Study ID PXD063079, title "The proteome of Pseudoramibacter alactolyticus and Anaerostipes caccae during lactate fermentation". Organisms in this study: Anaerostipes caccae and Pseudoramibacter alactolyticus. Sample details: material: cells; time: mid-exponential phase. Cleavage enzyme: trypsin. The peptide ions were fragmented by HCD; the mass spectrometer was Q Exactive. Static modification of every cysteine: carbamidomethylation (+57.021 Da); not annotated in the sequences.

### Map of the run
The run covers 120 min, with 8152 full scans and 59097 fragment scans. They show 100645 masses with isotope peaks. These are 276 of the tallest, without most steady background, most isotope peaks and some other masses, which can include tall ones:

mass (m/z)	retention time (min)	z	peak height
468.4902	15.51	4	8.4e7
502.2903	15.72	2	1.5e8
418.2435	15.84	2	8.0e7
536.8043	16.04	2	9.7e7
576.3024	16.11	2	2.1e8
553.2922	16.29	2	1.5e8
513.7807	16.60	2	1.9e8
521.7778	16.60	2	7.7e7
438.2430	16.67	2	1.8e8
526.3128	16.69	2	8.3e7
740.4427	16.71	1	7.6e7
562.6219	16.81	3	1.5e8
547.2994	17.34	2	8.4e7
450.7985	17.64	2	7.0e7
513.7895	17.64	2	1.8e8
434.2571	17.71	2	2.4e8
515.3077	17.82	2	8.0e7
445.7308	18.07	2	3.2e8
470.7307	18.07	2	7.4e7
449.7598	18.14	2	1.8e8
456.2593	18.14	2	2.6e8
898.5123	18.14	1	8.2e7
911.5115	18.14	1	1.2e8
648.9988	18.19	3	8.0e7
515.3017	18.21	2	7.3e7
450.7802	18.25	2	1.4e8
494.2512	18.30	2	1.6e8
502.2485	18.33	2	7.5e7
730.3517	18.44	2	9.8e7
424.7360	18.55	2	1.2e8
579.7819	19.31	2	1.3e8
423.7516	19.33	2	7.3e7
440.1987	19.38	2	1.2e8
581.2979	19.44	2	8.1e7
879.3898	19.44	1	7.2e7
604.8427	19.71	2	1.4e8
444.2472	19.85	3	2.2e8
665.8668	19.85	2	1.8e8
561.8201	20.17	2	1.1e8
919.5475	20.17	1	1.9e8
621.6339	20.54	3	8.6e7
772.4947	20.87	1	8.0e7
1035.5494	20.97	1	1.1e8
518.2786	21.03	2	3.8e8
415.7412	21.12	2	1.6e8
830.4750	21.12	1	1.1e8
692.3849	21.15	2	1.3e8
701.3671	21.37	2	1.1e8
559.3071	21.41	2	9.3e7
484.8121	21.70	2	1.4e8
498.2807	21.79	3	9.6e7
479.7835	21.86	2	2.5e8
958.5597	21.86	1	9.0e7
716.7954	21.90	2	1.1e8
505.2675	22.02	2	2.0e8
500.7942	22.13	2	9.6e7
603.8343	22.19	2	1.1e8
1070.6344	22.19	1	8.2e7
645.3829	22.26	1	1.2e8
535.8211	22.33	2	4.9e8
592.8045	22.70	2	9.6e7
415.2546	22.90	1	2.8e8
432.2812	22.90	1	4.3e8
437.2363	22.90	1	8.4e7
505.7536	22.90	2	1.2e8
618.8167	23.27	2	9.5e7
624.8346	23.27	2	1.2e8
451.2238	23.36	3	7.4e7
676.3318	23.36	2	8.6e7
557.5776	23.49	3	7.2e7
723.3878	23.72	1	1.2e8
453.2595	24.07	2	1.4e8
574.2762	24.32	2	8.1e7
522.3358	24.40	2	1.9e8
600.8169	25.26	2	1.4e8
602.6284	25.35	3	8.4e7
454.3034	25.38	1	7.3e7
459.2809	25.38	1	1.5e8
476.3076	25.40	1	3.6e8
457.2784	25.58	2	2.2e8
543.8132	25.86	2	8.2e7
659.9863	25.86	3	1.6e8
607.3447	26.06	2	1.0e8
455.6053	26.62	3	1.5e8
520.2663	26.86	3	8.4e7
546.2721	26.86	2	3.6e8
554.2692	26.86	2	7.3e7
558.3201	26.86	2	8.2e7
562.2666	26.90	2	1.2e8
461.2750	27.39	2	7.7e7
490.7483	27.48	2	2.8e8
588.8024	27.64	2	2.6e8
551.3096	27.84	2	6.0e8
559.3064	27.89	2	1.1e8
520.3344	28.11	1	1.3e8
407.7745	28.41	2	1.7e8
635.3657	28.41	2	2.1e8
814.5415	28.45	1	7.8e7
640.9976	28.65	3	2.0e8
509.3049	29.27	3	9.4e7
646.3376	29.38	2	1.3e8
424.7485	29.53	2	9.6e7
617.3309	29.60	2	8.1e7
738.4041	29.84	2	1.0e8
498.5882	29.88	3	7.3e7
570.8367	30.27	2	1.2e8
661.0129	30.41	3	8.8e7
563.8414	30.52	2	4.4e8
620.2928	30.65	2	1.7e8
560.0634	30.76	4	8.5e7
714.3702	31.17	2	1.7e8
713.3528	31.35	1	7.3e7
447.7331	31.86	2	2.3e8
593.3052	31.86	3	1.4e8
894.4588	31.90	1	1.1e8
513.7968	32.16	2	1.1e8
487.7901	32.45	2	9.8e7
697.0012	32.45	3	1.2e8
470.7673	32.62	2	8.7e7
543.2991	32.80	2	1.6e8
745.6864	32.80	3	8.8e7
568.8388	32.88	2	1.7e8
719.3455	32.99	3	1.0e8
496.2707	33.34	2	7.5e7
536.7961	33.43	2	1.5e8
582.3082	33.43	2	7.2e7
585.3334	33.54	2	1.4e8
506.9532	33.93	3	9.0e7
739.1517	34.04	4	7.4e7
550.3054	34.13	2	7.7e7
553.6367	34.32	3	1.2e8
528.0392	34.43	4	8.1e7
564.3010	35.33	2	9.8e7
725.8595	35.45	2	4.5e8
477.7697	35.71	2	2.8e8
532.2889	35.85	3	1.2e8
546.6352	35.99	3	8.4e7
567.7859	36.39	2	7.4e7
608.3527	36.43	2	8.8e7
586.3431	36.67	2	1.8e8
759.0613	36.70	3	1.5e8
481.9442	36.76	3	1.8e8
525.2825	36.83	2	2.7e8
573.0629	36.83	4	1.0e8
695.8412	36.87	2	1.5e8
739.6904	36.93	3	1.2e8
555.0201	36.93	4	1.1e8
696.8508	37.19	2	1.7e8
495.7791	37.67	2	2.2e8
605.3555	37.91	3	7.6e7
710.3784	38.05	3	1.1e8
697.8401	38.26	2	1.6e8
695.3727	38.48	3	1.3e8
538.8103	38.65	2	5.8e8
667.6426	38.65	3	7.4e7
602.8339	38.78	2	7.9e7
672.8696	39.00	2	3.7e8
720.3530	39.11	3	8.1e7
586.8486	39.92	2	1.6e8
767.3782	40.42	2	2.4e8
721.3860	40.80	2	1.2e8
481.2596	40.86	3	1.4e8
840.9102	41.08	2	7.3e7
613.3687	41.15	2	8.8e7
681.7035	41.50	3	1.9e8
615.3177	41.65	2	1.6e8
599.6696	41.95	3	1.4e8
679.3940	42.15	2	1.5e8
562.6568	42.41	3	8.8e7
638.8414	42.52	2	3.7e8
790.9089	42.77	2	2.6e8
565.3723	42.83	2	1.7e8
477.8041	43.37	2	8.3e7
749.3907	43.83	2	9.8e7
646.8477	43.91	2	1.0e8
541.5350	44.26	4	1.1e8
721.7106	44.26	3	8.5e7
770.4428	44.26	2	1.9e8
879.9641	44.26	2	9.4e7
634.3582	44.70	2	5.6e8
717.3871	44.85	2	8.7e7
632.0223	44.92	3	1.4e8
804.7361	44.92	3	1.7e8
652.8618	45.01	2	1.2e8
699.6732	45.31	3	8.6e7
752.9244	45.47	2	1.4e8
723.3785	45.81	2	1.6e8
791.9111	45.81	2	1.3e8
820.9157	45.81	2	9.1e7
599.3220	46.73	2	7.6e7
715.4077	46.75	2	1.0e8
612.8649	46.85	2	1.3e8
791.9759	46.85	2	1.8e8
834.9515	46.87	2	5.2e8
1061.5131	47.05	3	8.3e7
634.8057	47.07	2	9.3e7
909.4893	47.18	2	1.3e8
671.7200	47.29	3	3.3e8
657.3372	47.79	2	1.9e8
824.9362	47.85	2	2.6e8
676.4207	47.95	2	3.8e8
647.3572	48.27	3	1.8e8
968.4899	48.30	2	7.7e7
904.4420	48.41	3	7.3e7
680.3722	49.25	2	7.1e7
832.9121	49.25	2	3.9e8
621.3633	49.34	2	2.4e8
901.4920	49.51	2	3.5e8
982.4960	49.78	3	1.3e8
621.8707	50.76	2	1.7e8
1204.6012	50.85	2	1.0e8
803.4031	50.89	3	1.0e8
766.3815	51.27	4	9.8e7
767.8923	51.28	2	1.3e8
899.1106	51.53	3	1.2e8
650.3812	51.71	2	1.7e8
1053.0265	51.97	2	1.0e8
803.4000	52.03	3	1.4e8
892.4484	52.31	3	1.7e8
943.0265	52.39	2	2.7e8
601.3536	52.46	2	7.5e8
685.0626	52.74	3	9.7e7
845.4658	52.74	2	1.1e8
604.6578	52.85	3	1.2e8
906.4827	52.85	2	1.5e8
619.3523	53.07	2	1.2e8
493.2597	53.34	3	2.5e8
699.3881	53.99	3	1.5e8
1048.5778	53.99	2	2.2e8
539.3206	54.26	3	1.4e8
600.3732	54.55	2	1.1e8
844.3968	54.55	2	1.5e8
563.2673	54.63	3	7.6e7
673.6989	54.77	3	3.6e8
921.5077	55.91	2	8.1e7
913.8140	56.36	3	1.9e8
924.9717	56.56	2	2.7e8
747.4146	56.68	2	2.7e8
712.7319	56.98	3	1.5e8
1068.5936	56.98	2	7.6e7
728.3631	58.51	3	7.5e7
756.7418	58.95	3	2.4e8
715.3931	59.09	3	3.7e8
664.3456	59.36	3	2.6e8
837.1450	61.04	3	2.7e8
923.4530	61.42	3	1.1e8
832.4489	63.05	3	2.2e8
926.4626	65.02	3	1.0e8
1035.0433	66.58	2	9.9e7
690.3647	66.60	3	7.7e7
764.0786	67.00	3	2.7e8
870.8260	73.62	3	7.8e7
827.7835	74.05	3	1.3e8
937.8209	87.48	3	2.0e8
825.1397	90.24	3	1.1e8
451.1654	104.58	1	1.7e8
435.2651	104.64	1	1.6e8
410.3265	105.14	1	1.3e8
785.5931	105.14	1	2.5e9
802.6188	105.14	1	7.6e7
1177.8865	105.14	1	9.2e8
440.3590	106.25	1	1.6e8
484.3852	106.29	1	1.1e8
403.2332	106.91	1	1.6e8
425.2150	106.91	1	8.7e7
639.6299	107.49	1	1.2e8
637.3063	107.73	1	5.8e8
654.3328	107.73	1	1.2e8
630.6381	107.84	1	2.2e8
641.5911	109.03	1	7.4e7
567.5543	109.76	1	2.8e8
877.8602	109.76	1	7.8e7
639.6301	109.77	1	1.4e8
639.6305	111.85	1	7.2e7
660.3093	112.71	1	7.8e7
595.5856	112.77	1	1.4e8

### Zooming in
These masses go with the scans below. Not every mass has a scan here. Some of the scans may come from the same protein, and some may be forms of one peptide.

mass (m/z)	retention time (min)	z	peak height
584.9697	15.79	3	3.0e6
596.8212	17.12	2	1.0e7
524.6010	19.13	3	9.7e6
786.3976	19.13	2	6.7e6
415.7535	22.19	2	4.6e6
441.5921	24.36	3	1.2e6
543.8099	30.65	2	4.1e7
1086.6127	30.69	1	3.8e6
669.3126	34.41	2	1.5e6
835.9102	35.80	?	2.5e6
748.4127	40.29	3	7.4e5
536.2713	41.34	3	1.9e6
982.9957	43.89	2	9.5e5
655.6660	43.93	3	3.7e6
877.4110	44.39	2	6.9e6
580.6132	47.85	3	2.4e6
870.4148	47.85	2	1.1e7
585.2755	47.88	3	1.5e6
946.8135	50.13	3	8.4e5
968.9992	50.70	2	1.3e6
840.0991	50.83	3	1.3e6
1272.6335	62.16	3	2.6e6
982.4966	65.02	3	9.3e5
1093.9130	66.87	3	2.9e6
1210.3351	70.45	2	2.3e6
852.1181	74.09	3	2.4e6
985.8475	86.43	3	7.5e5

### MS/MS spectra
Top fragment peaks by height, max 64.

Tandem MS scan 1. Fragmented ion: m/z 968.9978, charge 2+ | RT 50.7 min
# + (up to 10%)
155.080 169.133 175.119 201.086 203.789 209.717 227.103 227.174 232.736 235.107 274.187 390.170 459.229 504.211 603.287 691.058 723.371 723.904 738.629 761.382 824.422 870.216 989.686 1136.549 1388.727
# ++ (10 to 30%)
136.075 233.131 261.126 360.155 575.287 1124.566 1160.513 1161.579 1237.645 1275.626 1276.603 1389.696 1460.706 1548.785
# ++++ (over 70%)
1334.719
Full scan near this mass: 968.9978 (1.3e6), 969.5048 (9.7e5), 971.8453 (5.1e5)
Interpreted peaks: 1124.566 [y11], 1237.645 [y12], 1334.719 [y13], 261.126 [b2], 390.170 [b3], 504.211 [b5], 603.287 [b6], 233.131 [a2], 575.287 [a6]
Peptide call: M[Oxidation]IEGGVPITSVNIGGMAFK
Confidence: strong

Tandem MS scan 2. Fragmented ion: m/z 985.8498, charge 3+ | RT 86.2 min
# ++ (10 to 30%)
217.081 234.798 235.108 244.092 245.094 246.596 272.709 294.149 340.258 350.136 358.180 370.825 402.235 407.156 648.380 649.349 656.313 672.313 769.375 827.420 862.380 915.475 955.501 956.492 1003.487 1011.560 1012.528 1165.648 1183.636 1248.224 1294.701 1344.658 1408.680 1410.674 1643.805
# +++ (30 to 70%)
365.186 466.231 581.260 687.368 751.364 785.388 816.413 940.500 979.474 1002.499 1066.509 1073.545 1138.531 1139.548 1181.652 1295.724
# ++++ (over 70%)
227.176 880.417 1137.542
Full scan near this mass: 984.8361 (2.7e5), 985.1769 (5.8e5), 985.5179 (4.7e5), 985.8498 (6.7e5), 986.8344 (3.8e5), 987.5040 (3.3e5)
Interpreted peaks: -
Peptide call: no reliable match

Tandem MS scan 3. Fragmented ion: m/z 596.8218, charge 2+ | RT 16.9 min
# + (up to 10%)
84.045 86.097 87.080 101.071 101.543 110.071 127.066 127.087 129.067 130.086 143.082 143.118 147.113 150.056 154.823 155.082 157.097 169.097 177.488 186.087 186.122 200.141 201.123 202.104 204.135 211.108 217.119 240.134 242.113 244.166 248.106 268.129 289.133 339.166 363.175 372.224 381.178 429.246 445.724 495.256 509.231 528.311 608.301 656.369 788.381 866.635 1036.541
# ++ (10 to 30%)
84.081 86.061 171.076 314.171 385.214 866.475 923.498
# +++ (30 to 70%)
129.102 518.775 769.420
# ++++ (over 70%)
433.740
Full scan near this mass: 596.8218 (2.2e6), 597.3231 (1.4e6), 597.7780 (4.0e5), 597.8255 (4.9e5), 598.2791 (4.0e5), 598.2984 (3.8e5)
Interpreted peaks: -
Peptide call: none found

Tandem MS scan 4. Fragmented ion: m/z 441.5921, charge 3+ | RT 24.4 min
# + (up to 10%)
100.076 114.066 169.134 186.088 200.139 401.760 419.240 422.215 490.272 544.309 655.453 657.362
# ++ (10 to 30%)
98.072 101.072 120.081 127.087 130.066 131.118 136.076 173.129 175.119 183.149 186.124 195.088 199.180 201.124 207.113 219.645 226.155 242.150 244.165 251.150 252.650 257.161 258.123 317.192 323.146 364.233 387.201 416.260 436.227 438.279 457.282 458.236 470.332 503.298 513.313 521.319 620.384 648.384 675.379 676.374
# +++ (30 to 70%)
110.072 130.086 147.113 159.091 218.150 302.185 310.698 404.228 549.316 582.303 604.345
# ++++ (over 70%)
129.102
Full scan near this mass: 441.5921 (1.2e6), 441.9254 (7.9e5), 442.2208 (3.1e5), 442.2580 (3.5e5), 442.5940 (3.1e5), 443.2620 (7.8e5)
Interpreted peaks: 147.113 [y1], 218.150 [y2], 404.228 [y3], 503.298 [y4], 604.345 [y5], 675.379 [y6], 364.233 [b3], 549.316 [b5], 648.384 [b6], 129.102 [y1-18], 130.086 [y1-17], 200.139 [y2-18], 201.124 [y2-17], 387.201 [y3-17], 544.309 [b10-18^2], 199.180 [a2], 521.319 [a5], 620.384 [a6], 186.088 [GQ internal], 195.088 [HG internal], 251.150 [IH internal], 258.123 [WA internal], 323.146 [HGQ internal], 422.215 [HGQV internal], 436.227 [IHGQ internal], 101.072 [immonium Q], 110.072 [immonium H], 159.091 [immonium W]
Peptide call: LIHGQVATVWAK
Confidence: very strong

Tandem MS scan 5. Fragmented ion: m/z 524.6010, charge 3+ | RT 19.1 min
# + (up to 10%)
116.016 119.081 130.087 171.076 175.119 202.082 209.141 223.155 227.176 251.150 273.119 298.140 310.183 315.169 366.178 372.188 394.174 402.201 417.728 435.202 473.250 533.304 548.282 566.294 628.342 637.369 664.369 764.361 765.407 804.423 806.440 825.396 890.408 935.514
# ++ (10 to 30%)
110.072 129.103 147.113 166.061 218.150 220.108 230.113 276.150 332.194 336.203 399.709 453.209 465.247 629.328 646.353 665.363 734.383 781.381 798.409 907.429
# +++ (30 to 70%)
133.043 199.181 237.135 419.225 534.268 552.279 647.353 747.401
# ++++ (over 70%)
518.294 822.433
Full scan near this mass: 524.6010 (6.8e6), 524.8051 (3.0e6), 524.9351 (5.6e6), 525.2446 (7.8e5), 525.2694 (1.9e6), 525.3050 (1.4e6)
Interpreted peaks: 147.113 [y1], 218.150 [y2], 332.194 [y3], 419.225 [y4], 518.294 [y5], 646.353 [y6], 747.401 [y7], 907.429 [y8], 237.135 [b2], 336.203 [b3], 465.247 [b4], 552.279 [b5], 665.363 [b6], 825.396 [b7], 129.103 [y1-18], 130.087 [y1-17], 315.169 [y3-17], 402.201 [y4-17], 628.342 [y6-18], 629.328 [y6-17], 890.408 [y8-17], 534.268 [b5-18], 647.353 [b6-18], 209.141 [a2], 637.369 [a6], 202.082 [SN internal], 230.113 [TQ internal], 273.119 [SNA internal], 366.178 [HVE internal], 372.188 [VSNA internal], 453.209 [HVES internal], 110.072 [immonium H], 133.043 [immonium C(cam)]
Peptide call: VHVESICTQVSNAK
Confidence: very strong

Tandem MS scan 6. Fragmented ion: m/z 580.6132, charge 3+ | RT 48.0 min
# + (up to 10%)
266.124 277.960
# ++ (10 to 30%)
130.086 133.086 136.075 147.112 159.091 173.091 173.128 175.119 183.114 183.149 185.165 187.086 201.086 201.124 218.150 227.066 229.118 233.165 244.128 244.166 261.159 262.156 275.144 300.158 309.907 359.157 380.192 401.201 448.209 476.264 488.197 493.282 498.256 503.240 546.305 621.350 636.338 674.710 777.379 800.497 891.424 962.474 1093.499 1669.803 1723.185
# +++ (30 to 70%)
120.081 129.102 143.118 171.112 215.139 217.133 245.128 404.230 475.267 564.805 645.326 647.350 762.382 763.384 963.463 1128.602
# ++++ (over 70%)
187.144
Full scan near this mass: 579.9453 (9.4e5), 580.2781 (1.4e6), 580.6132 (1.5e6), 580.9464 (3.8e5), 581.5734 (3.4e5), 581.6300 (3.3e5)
Interpreted peaks: 147.112 [y1], 218.150 [y2], 404.230 [y3], 475.267 [y4], 546.305 [y5], 647.350 [y6], 762.382 [y7], 891.424 [y8], 1093.499 [y10], 215.139 [b2], 401.201 [b4], 498.256 [b5], 645.326 [b6], 129.102 [y1-18], 130.086 [y1-17], 201.124 [y2-17], 187.144 [a2], 173.091 [TA internal], 201.086 [AE internal], 217.133 [PF-28 internal], 244.128 [TAA internal], 245.128 [PF internal], 300.158 [LAD internal], 359.157 [DTAA internal], 120.081 [immonium F], 159.091 [immonium W], 763.384 [y7 M+1]
Peptide call: TLADPFMAEDTAAWAK as its M+2 isotope
Confidence: very strong

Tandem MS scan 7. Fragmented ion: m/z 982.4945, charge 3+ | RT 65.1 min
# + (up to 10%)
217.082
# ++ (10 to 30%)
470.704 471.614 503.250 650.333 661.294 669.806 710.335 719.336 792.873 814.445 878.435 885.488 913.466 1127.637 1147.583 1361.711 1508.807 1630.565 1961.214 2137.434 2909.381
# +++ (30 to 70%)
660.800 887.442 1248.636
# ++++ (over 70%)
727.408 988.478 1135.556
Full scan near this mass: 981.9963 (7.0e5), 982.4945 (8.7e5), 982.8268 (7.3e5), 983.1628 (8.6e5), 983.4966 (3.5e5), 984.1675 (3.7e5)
Interpreted peaks: 727.408 [y6], 887.442 [y7], 988.478 [y8], 1135.556 [y9], 1248.636 [y10], 1361.711 [y11], 1508.807 [y12], 669.806 [b11^2], 719.336 [b12^2], 792.873 [b13^2], 660.800 [b11-18^2], 661.294 [b11-17^2], 710.335 [b12-18^2], 217.082 [DT internal]
Peptide call: VYNNPKYENDTVFLLFTCPQDVLR
Confidence: strong

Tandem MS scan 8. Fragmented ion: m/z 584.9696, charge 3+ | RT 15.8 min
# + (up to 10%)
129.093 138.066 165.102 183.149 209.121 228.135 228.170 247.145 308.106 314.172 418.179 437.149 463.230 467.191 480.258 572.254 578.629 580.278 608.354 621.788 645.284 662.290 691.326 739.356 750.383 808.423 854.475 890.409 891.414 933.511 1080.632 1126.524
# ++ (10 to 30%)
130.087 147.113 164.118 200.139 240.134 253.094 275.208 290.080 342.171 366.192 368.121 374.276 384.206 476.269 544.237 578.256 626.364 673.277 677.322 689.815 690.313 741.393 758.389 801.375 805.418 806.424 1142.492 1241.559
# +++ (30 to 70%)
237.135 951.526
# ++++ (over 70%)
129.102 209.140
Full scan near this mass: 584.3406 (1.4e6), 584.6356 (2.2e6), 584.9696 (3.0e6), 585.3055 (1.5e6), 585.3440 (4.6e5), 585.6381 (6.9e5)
Interpreted peaks: 147.113 [y1], 275.208 [y2], 374.276 [y3], 626.364 [y5], 741.393 [y6], 854.475 [y7], 951.526 [y8], 476.269 [y8^2], 758.389 [y12^2], 237.135 [b2], 384.206 [b3], 544.237 [b4], 673.277 [b5], 801.375 [b6], 689.815 [b11^2], 739.356 [b12^2], 129.102 [y1-18], 130.087 [y1-17], 608.354 [y5-18], 933.511 [y8-18], 366.192 [b3-18], 209.140 [a2], 645.284 [a5], 578.629 [parent-18^3], 228.170 [VK internal], 247.145 [VF internal], 253.094 [DH internal], 290.080 [CE internal], 308.106 [FC internal], 368.121 [DHD internal], 418.179 [CEK internal], 437.149 [FCE internal], 463.230 [PIDH internal], 467.191 [DHDV internal], 480.258 [HDVK internal], 578.256 [PIDHD internal], 677.322 [PIDHDV internal], 690.313 [b11^2 M+1]
Peptide call: HVFCEKPIDHDVKK as its M+1 isotope
Confidence: very strong

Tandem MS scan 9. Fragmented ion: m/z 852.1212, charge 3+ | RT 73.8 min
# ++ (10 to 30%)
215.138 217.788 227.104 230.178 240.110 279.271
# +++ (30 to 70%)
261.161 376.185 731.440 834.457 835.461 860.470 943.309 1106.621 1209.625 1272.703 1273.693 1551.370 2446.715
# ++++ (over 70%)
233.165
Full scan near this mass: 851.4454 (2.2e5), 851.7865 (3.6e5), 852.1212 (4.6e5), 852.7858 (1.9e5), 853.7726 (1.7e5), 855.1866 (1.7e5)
Interpreted peaks: -
Peptide call: not identified

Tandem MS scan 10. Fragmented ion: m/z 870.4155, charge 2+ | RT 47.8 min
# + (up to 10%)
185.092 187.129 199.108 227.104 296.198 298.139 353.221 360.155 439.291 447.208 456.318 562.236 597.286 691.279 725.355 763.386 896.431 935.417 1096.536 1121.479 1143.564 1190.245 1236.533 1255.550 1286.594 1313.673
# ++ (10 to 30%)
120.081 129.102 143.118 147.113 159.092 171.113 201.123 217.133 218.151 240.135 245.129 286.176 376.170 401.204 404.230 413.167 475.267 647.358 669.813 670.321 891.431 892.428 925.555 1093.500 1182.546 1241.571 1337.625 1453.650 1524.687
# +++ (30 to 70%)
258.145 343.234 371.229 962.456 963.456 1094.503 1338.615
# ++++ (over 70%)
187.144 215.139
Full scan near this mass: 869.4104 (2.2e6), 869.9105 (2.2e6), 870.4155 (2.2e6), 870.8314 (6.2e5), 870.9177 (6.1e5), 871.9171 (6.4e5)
Interpreted peaks: 147.113 [y1], 218.151 [y2], 404.230 [y3], 475.267 [y4], 647.358 [y6], 891.431 [y8], 962.456 [y9], 1093.500 [y10], 1337.625 [y12], 215.139 [b2], 286.176 [b3], 401.204 [b4], 129.102 [y1-18], 201.123 [y2-17], 187.144 [a2], 360.155 [DPF internal], 376.170 [PFM internal], 447.208 [PFMA internal], 691.279 [PFMAED internal], 120.081 [immonium F], 159.092 [immonium W], 892.428 [y8 M+1], 963.456 [y9 M+1], 1094.503 [y10 M+1]
Peptide call: TLADPFMAEDTAAWAK as its M+2 isotope
Confidence: very strong

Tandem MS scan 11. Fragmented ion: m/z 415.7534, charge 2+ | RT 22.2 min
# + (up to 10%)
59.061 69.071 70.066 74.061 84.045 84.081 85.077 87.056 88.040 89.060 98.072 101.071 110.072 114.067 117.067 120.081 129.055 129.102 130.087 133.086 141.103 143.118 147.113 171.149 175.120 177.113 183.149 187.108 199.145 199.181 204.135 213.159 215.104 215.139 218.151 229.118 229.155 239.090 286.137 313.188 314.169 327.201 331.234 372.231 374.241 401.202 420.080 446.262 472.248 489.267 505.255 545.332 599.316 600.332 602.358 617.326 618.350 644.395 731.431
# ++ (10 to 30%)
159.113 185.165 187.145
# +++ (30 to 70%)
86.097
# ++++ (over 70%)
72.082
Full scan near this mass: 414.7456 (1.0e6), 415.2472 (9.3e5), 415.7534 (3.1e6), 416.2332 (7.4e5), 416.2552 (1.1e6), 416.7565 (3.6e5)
Interpreted peaks: 147.113 [y1], 218.151 [y2], 331.234 [y3], 446.262 [y4], 545.332 [y5], 644.395 [y6], 731.431 [y7], 187.108 [b2], 129.102 [y1-18], 130.087 [y1-17], 159.113 [a2], 171.149 [VV-28 internal], 199.145 [VV internal], 215.104 [VD internal], 229.118 [DI internal], 314.169 [VVD internal], 401.202 [SVVD internal], 72.082 [immonium V], 84.081 [immonium K-17], 86.097 [immonium L/I], 88.040 [immonium D]
Peptide call: VSVVDIAK
Confidence: very strong

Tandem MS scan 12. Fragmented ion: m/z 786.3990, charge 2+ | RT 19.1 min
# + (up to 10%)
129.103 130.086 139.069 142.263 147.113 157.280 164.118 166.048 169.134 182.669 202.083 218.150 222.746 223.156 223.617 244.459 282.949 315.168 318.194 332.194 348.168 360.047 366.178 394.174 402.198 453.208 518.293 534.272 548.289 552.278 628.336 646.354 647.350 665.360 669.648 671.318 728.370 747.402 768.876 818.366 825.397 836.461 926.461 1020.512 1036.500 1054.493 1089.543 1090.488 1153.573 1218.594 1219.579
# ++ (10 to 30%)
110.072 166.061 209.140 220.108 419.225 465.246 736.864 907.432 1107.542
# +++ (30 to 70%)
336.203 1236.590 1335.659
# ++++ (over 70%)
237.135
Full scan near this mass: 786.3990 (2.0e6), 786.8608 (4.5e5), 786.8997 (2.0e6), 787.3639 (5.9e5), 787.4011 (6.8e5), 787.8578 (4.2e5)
Same neutral mass as scan 5, in a different charge state and at about the same time. The peaks in common include that scan's y1, y2, y3, y4, y5, y6, y7 and y8.
Interpreted peaks: 147.113 [y1], 218.150 [y2], 332.194 [y3], 419.225 [y4], 518.293 [y5], 646.354 [y6], 747.402 [y7], 907.432 [y8], 1020.512 [y9], 1107.542 [y10], 1236.590 [y11], 1335.659 [y12], 736.864 [y13^2], 237.135 [b2], 336.203 [b3], 465.246 [b4], 552.278 [b5], 665.360 [b6], 825.397 [b7], 1054.493 [b9], 1153.573 [b10], 129.103 [y1-18], 130.086 [y1-17], 315.168 [y3-17], 402.198 [y4-17], 628.336 [y6-18], 1089.543 [y10-18], 1218.594 [y11-18], 318.194 [b3-18], 534.272 [b5-18], 647.350 [b6-18], 1036.500 [b9-18], 209.140 [a2], 202.083 [SN internal], 348.168 [HVE-18 internal], 366.178 [HVE internal], 453.208 [HVES internal], 110.072 [immonium H]
Peptide call: VHVESICTQVSNAK
Confidence: very strong

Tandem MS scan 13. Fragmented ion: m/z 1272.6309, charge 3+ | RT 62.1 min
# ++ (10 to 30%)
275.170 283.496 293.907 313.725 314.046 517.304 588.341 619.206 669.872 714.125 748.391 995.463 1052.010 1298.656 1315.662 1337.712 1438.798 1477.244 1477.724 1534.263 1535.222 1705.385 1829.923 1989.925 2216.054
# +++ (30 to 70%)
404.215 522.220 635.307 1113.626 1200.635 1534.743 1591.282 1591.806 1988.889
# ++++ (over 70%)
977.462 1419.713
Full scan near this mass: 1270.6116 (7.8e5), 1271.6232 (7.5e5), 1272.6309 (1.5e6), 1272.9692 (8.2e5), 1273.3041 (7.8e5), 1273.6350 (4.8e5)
Interpreted peaks: 275.170 [y3], 404.215 [y4], 517.304 [y5], 588.341 [y6], 1113.626 [y11], 1200.635 [y12], 1337.712 [y13], 1988.889 [y19], 1419.713 [y27^2], 1477.244 [y28^2], 1534.263 [y29^2], 522.220 [b4], 635.307 [b5], 748.391 [b6], 977.462 [b8], 1315.662 [b11], 1298.656 [y25-17^2]
Peptide call: DYKDILNDPQIDAVLICSSTDTHSPISVEAIEAGK as its M+1 isotope
Confidence: strong

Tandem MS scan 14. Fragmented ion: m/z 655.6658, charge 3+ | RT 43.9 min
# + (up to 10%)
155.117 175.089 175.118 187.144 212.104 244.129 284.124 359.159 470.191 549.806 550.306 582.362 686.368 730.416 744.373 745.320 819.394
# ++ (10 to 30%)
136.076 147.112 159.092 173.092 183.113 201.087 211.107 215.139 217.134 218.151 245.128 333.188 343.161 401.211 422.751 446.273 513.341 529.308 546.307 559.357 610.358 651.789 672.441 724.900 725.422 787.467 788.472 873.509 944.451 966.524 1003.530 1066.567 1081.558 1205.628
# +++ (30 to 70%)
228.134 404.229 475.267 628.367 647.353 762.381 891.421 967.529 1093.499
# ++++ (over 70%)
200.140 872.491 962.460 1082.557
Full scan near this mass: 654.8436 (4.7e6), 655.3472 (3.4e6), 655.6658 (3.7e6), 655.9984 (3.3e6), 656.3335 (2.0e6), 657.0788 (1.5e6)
Interpreted peaks: 147.112 [y1], 218.151 [y2], 404.229 [y3], 475.267 [y4], 546.307 [y5], 647.353 [y6], 762.381 [y7], 891.421 [y8], 962.460 [y9], 1093.499 [y10], 513.341 [b5], 628.367 [b6], 725.422 [b7], 872.491 [b8], 1003.530 [b9], 200.140 [y2-18], 744.373 [y7-18], 944.451 [y9-18], 610.358 [b6-18], 173.092 [TA internal], 187.144 [TL-28 internal], 201.087 [AE internal], 215.139 [TL internal], 217.134 [PF-28 internal], 244.129 [TAA internal], 245.128 [PF internal], 284.124 [ADP internal], 359.159 [DTAA internal], 159.092 [immonium W]
Peptide call: VKTLADPFMAEDTAAWAK
Confidence: very strong

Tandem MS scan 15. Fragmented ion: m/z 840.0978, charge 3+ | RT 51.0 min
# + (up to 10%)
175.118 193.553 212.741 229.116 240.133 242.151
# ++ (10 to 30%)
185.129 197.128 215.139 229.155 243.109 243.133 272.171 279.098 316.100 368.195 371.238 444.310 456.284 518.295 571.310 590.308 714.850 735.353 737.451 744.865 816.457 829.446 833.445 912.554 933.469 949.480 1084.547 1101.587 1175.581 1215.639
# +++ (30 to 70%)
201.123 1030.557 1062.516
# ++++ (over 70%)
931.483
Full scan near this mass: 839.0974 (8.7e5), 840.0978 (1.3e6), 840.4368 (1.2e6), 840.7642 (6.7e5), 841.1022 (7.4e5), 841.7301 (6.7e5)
Interpreted peaks: -
Peptide call: unassigned

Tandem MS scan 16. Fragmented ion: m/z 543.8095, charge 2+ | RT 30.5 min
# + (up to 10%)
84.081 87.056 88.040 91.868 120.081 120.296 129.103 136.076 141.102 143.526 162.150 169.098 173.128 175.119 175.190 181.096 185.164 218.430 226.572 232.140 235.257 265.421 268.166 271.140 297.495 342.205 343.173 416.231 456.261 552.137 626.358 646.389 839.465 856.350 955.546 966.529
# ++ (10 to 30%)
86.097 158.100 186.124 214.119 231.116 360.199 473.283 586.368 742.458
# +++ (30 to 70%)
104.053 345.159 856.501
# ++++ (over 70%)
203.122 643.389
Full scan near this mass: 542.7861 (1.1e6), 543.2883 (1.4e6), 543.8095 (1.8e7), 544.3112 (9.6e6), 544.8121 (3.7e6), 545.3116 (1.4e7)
Interpreted peaks: 175.119 [y1], 232.140 [y2], 360.199 [y4], 473.283 [y5], 586.368 [y6], 643.389 [y7], 742.458 [y8], 856.501 [y9], 231.116 [b2], 345.159 [b3], 343.173 [y4-17], 456.261 [y5-17], 626.358 [y7-17], 203.122 [a2], 186.124 [VN-28 internal], 214.119 [VN internal], 271.140 [NVG internal], 86.097 [immonium L/I], 87.056 [immonium N], 104.053 [immonium M]
Peptide call: MVNVGIIGAGR
Confidence: very strong

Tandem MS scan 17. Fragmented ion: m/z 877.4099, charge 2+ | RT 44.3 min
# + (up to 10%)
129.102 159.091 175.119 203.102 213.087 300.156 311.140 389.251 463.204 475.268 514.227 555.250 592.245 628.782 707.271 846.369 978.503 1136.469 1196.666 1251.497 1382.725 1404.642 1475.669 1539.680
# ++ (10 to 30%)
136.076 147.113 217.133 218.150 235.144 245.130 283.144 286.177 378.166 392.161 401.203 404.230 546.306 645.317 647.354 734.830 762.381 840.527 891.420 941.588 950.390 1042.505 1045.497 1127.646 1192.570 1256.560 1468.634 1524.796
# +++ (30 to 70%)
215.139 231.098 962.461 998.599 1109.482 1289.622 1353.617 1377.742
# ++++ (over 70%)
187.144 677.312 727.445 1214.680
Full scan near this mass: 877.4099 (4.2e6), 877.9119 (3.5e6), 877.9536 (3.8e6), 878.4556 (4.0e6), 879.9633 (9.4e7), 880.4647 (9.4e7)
Relative to scan 14, the neutral mass is about 211.17 Da lighter. The peaks in common include that scan's y2, y3, y4, y5, y6, y7, y8 and y9.
Interpreted peaks: 147.113 [y1], 218.150 [y2], 404.230 [y3], 475.268 [y4], 546.306 [y5], 647.354 [y6], 762.381 [y7], 891.420 [y8], 962.461 [y9], 1109.482 [y10], 555.250 [y10^2], 1256.560 [y11], 628.782 [y11^2], 1353.617 [y12], 677.312 [y12^2], 1468.634 [y13], 734.830 [y13^2], 1539.680 [y14], 215.139 [b2], 286.177 [b3], 401.203 [b4], 645.317 [b6], 129.102 [y1-18], 1045.497 [y10-64], 1192.570 [y11-64], 1289.622 [y12-64], 1404.642 [y13-64], 187.144 [a2], 213.087 [DP internal], 217.133 [PF-28 internal], 245.130 [PF internal], 300.156 [LAD internal], 392.161 [PFM[Oxidation] internal], 463.204 [PFM[Oxidation]A internal], 592.245 [PFM[Oxidation]AE internal], 707.271 [PFM[Oxidation]AED internal], 159.091 [immonium W]
Peptide call: TLADPFM[Oxidation]AEDTAAWAK
Confidence: very strong
Apparently also in the isolation window: TEFYSEGTIPLQTLR [z=2] - 175.119 [y1], 231.098 [b2], 378.166 [b3], 389.251 [y3], 727.445 [y6], 840.527 [y7], 998.599 [y9], 1127.646 [y10], 1214.680 [y11], 1377.742 [y12]

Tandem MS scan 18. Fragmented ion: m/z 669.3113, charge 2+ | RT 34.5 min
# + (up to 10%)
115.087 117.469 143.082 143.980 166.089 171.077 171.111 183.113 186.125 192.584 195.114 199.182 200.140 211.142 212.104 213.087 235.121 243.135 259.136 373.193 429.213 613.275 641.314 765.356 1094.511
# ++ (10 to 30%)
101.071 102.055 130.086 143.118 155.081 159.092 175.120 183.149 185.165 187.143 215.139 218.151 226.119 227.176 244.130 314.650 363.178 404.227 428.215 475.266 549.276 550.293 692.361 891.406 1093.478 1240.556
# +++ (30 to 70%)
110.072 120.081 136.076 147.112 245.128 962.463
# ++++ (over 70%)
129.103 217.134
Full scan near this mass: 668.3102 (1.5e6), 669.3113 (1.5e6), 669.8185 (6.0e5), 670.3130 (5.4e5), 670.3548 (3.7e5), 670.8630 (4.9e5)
Against scan 14, the neutral mass is about 627.37 Da lighter. Shared peaks include scan 14's y1, y2, y3, y4, y8, y9 and y10. Shifted by that mass: that scan's b8 to 245.128 (b2 here).
Interpreted peaks: 147.112 [y1], 218.151 [y2], 404.227 [y3], 475.266 [y4], 891.406 [y8], 962.463 [y9], 1093.478 [y10], 1240.556 [y11], 245.128 [b2], 129.103 [y1-18], 130.086 [y1-17], 200.140 [y2-18], 217.134 [a2], 226.119 [TAA-18 internal], 244.130 [TAA internal], 102.055 [immonium E], 120.081 [immonium F], 159.092 [immonium W]
Peptide call: PFMAEDTAAWAK
Confidence: very strong

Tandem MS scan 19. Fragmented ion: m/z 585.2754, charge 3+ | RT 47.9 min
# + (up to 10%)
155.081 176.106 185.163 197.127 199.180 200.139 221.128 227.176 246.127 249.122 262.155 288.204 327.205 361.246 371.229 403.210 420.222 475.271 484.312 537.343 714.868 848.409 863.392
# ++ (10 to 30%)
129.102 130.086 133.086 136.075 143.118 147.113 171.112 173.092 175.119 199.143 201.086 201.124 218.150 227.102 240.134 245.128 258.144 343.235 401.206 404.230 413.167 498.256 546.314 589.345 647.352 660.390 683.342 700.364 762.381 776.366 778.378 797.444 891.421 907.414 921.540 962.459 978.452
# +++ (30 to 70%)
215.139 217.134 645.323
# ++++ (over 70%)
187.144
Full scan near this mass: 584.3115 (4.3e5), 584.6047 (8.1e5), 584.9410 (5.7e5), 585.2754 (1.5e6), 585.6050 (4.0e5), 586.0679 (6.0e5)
The same neutral mass as scan 17, in a different charge state, but 4 min later. Shared peaks include that scan's y1, y2, y3, y4, y6, y7, y8 and y9.
Interpreted peaks: 147.113 [y1], 218.150 [y2], 404.230 [y3], 475.271 [y4], 647.352 [y6], 762.381 [y7], 891.421 [y8], 962.459 [y9], 215.139 [b2], 401.206 [b4], 498.256 [b5], 645.323 [b6], 863.392 [b8], 129.102 [y1-18], 130.086 [y1-17], 200.139 [y2-18], 201.124 [y2-17], 197.127 [b2-18], 187.144 [a2]
Peptide call: TLADPFM[Oxidation]AEDTAAWAK
Confidence: very strong

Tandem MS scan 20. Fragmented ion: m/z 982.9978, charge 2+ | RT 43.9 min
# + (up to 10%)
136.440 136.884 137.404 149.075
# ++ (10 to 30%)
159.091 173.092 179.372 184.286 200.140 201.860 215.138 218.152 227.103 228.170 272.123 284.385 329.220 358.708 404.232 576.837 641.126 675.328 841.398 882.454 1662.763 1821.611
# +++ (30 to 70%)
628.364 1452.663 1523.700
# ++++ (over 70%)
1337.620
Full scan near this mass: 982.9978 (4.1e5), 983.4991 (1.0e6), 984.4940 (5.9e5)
The same neutral mass as scan 14, in a different charge state and at about the same time. Shared peaks include that scan's b6, y2 and y3.
Interpreted peaks: 218.152 [y2], 404.232 [y3], 1337.620 [y12], 1452.663 [y13], 1523.700 [y14], 228.170 [b2], 329.220 [b3], 628.364 [b6], 200.140 [y2-18], 173.092 [TA internal], 215.138 [TL internal], 159.091 [immonium W]
Peptide call: VKTLADPFMAEDTAAWAK
Confidence: strong

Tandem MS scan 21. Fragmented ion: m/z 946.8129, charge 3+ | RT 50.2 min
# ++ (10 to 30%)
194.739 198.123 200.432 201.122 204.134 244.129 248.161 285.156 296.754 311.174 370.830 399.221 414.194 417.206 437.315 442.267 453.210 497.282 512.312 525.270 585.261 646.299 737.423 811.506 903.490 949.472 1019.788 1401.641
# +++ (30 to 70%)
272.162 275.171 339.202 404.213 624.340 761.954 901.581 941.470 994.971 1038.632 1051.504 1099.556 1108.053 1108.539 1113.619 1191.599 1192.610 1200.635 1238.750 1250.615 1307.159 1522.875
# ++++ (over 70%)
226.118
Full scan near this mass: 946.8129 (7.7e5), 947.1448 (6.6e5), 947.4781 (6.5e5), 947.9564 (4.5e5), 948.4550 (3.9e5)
Interpreted peaks: 204.134 [y2], 275.171 [y3], 404.213 [y4], 903.490 [y9], 1113.619 [y11], 1200.635 [y12], 994.971 [y19^2], 1051.504 [y20^2], 1108.053 [y21^2], 1250.615 [y24^2], 1307.159 [y25^2], 226.118 [b2], 339.202 [b3], 525.270 [b5], 624.340 [b6], 737.423 [b7], 1099.556 [y21-17^2], 198.123 [a2], 201.122 [IS internal], 399.221 [IDAV internal]
Peptide call: PQIDAVLICSSTDTHSPISVEAIEAGK
Confidence: strong

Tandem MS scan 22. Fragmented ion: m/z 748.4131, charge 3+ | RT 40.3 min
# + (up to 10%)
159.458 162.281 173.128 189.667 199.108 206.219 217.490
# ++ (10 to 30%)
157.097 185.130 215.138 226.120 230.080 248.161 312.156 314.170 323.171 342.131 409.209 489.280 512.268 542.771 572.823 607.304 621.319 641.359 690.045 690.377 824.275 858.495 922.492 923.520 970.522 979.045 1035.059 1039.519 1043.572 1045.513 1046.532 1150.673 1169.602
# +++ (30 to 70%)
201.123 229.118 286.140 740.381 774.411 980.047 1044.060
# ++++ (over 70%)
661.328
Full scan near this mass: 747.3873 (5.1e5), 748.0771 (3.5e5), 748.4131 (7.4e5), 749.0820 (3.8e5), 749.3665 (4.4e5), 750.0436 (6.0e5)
Interpreted peaks: 248.161 [y2], 607.304 [y5], 922.492 [y16^2], 979.045 [y17^2], 1043.572 [y18^2], 157.097 [b2], 286.140 [b3], 641.359 [b6], 970.522 [y17-17^2], 1035.059 [y18-17^2], 923.520 [b17-18^2]
Peptide call: GVELEIRPVATDNKIDLMTK as its M+1 isotope
Confidence: moderate

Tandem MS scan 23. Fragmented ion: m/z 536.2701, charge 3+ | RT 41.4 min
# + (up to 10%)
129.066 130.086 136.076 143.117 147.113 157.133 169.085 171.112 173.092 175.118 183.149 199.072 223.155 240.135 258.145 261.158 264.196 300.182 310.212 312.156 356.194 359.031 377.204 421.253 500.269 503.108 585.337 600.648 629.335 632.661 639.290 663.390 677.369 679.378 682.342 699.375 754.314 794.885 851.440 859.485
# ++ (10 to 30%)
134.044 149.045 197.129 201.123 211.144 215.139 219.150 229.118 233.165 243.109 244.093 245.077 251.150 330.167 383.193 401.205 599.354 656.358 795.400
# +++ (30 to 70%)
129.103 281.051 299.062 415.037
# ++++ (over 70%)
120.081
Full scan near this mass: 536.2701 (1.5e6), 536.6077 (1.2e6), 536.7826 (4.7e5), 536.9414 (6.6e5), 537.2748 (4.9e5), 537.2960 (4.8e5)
Interpreted peaks: -
Peptide call: unidentified

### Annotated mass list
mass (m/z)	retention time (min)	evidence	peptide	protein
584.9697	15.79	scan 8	HVFCEKPIDHDVKK as its M+1 isotope	Oxidoreductase, NAD-binding domain protein (B0MFP2)
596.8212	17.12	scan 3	unlabelled	-
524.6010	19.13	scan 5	VHVESICTQVSNAK	Oxidoreductase, NAD-binding domain protein (B0MFP2)
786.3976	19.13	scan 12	VHVESICTQVSNAK	Oxidoreductase, NAD-binding domain protein (B0MFP2)
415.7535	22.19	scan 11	VSVVDIAK	PTS system, mannose/fructose/sorbose family, IIB component (B0MJC7)
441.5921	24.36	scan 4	LIHGQVATVWAK	PTS system, mannose/fructose/sorbose family, IIB component (B0MJC7)
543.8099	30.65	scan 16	MVNVGIIGAGR	Oxidoreductase, NAD-binding domain protein (B0MFP2)
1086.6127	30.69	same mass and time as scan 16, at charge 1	MVNVGIIGAGR	Oxidoreductase, NAD-binding domain protein (B0MFP2)
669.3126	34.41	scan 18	PFMAEDTAAWAK	Oxidoreductase, NAD-binding domain protein (B0MFP2)
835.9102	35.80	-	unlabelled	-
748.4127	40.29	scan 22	GVELEIRPVATDNKIDLMTK as its M+1 isotope (uncertain)	PTS system, mannose/fructose/sorbose family, IIB component (B0MJC7), if the peptide is right
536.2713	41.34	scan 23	unlabelled	-
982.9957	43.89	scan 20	VKTLADPFMAEDTAAWAK	Oxidoreductase, NAD-binding domain protein (B0MFP2)
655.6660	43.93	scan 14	VKTLADPFMAEDTAAWAK	Oxidoreductase, NAD-binding domain protein (B0MFP2)
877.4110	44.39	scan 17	TLADPFM[Oxidation]AEDTAAWAK	Oxidoreductase, NAD-binding domain protein (B0MFP2)
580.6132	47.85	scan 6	TLADPFMAEDTAAWAK as its M+2 isotope	Oxidoreductase, NAD-binding domain protein (B0MFP2)
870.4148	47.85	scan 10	TLADPFMAEDTAAWAK as its M+2 isotope	Oxidoreductase, NAD-binding domain protein (B0MFP2)
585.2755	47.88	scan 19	TLADPFM[Oxidation]AEDTAAWAK	Oxidoreductase, NAD-binding domain protein (B0MFP2)
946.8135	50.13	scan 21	PQIDAVLICSSTDTHSPISVEAIEAGK	Oxidoreductase, NAD-binding domain protein (B0MFP2)
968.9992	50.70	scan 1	M[Oxidation]IEGGVPITSVNIGGMAFK	PTS system, mannose/fructose/sorbose family, IIB component (B0MJC7)
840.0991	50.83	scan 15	unlabelled	-
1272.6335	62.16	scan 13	DYKDILNDPQIDAVLICSSTDTHSPISVEAIEAGK as its M+1 isotope	Oxidoreductase, NAD-binding domain protein (B0MFP2)
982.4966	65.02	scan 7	VYNNPKYENDTVFLLFTCPQDVLR	PTS system, mannose/fructose/sorbose family, IIB component (B0MJC7)
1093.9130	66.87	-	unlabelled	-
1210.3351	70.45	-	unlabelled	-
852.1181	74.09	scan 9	unlabelled	-
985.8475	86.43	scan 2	unlabelled	-

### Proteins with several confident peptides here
- Scans 1, 4, 7 and 11: 4 peptides of PTS system, mannose/fructose/sorbose family, IIB component (ANACAC_03739, B0MJC7, Anaerostipes caccae). These scans cover residues 12-23, 57-64 and 68-110 of its 157 residues. Scan 22 may belong here too.
- Scans 5, 6, 8, 10, 12, 13, 14, 16, 17, 18, 19, 20 and 21: 8 peptides of Oxidoreductase, NAD-binding domain protein (ANACAC_02141, B0MFP2, Anaerostipes caccae). These scans cover residues 1-11, 15-46 and 56-104 of its 337 residues.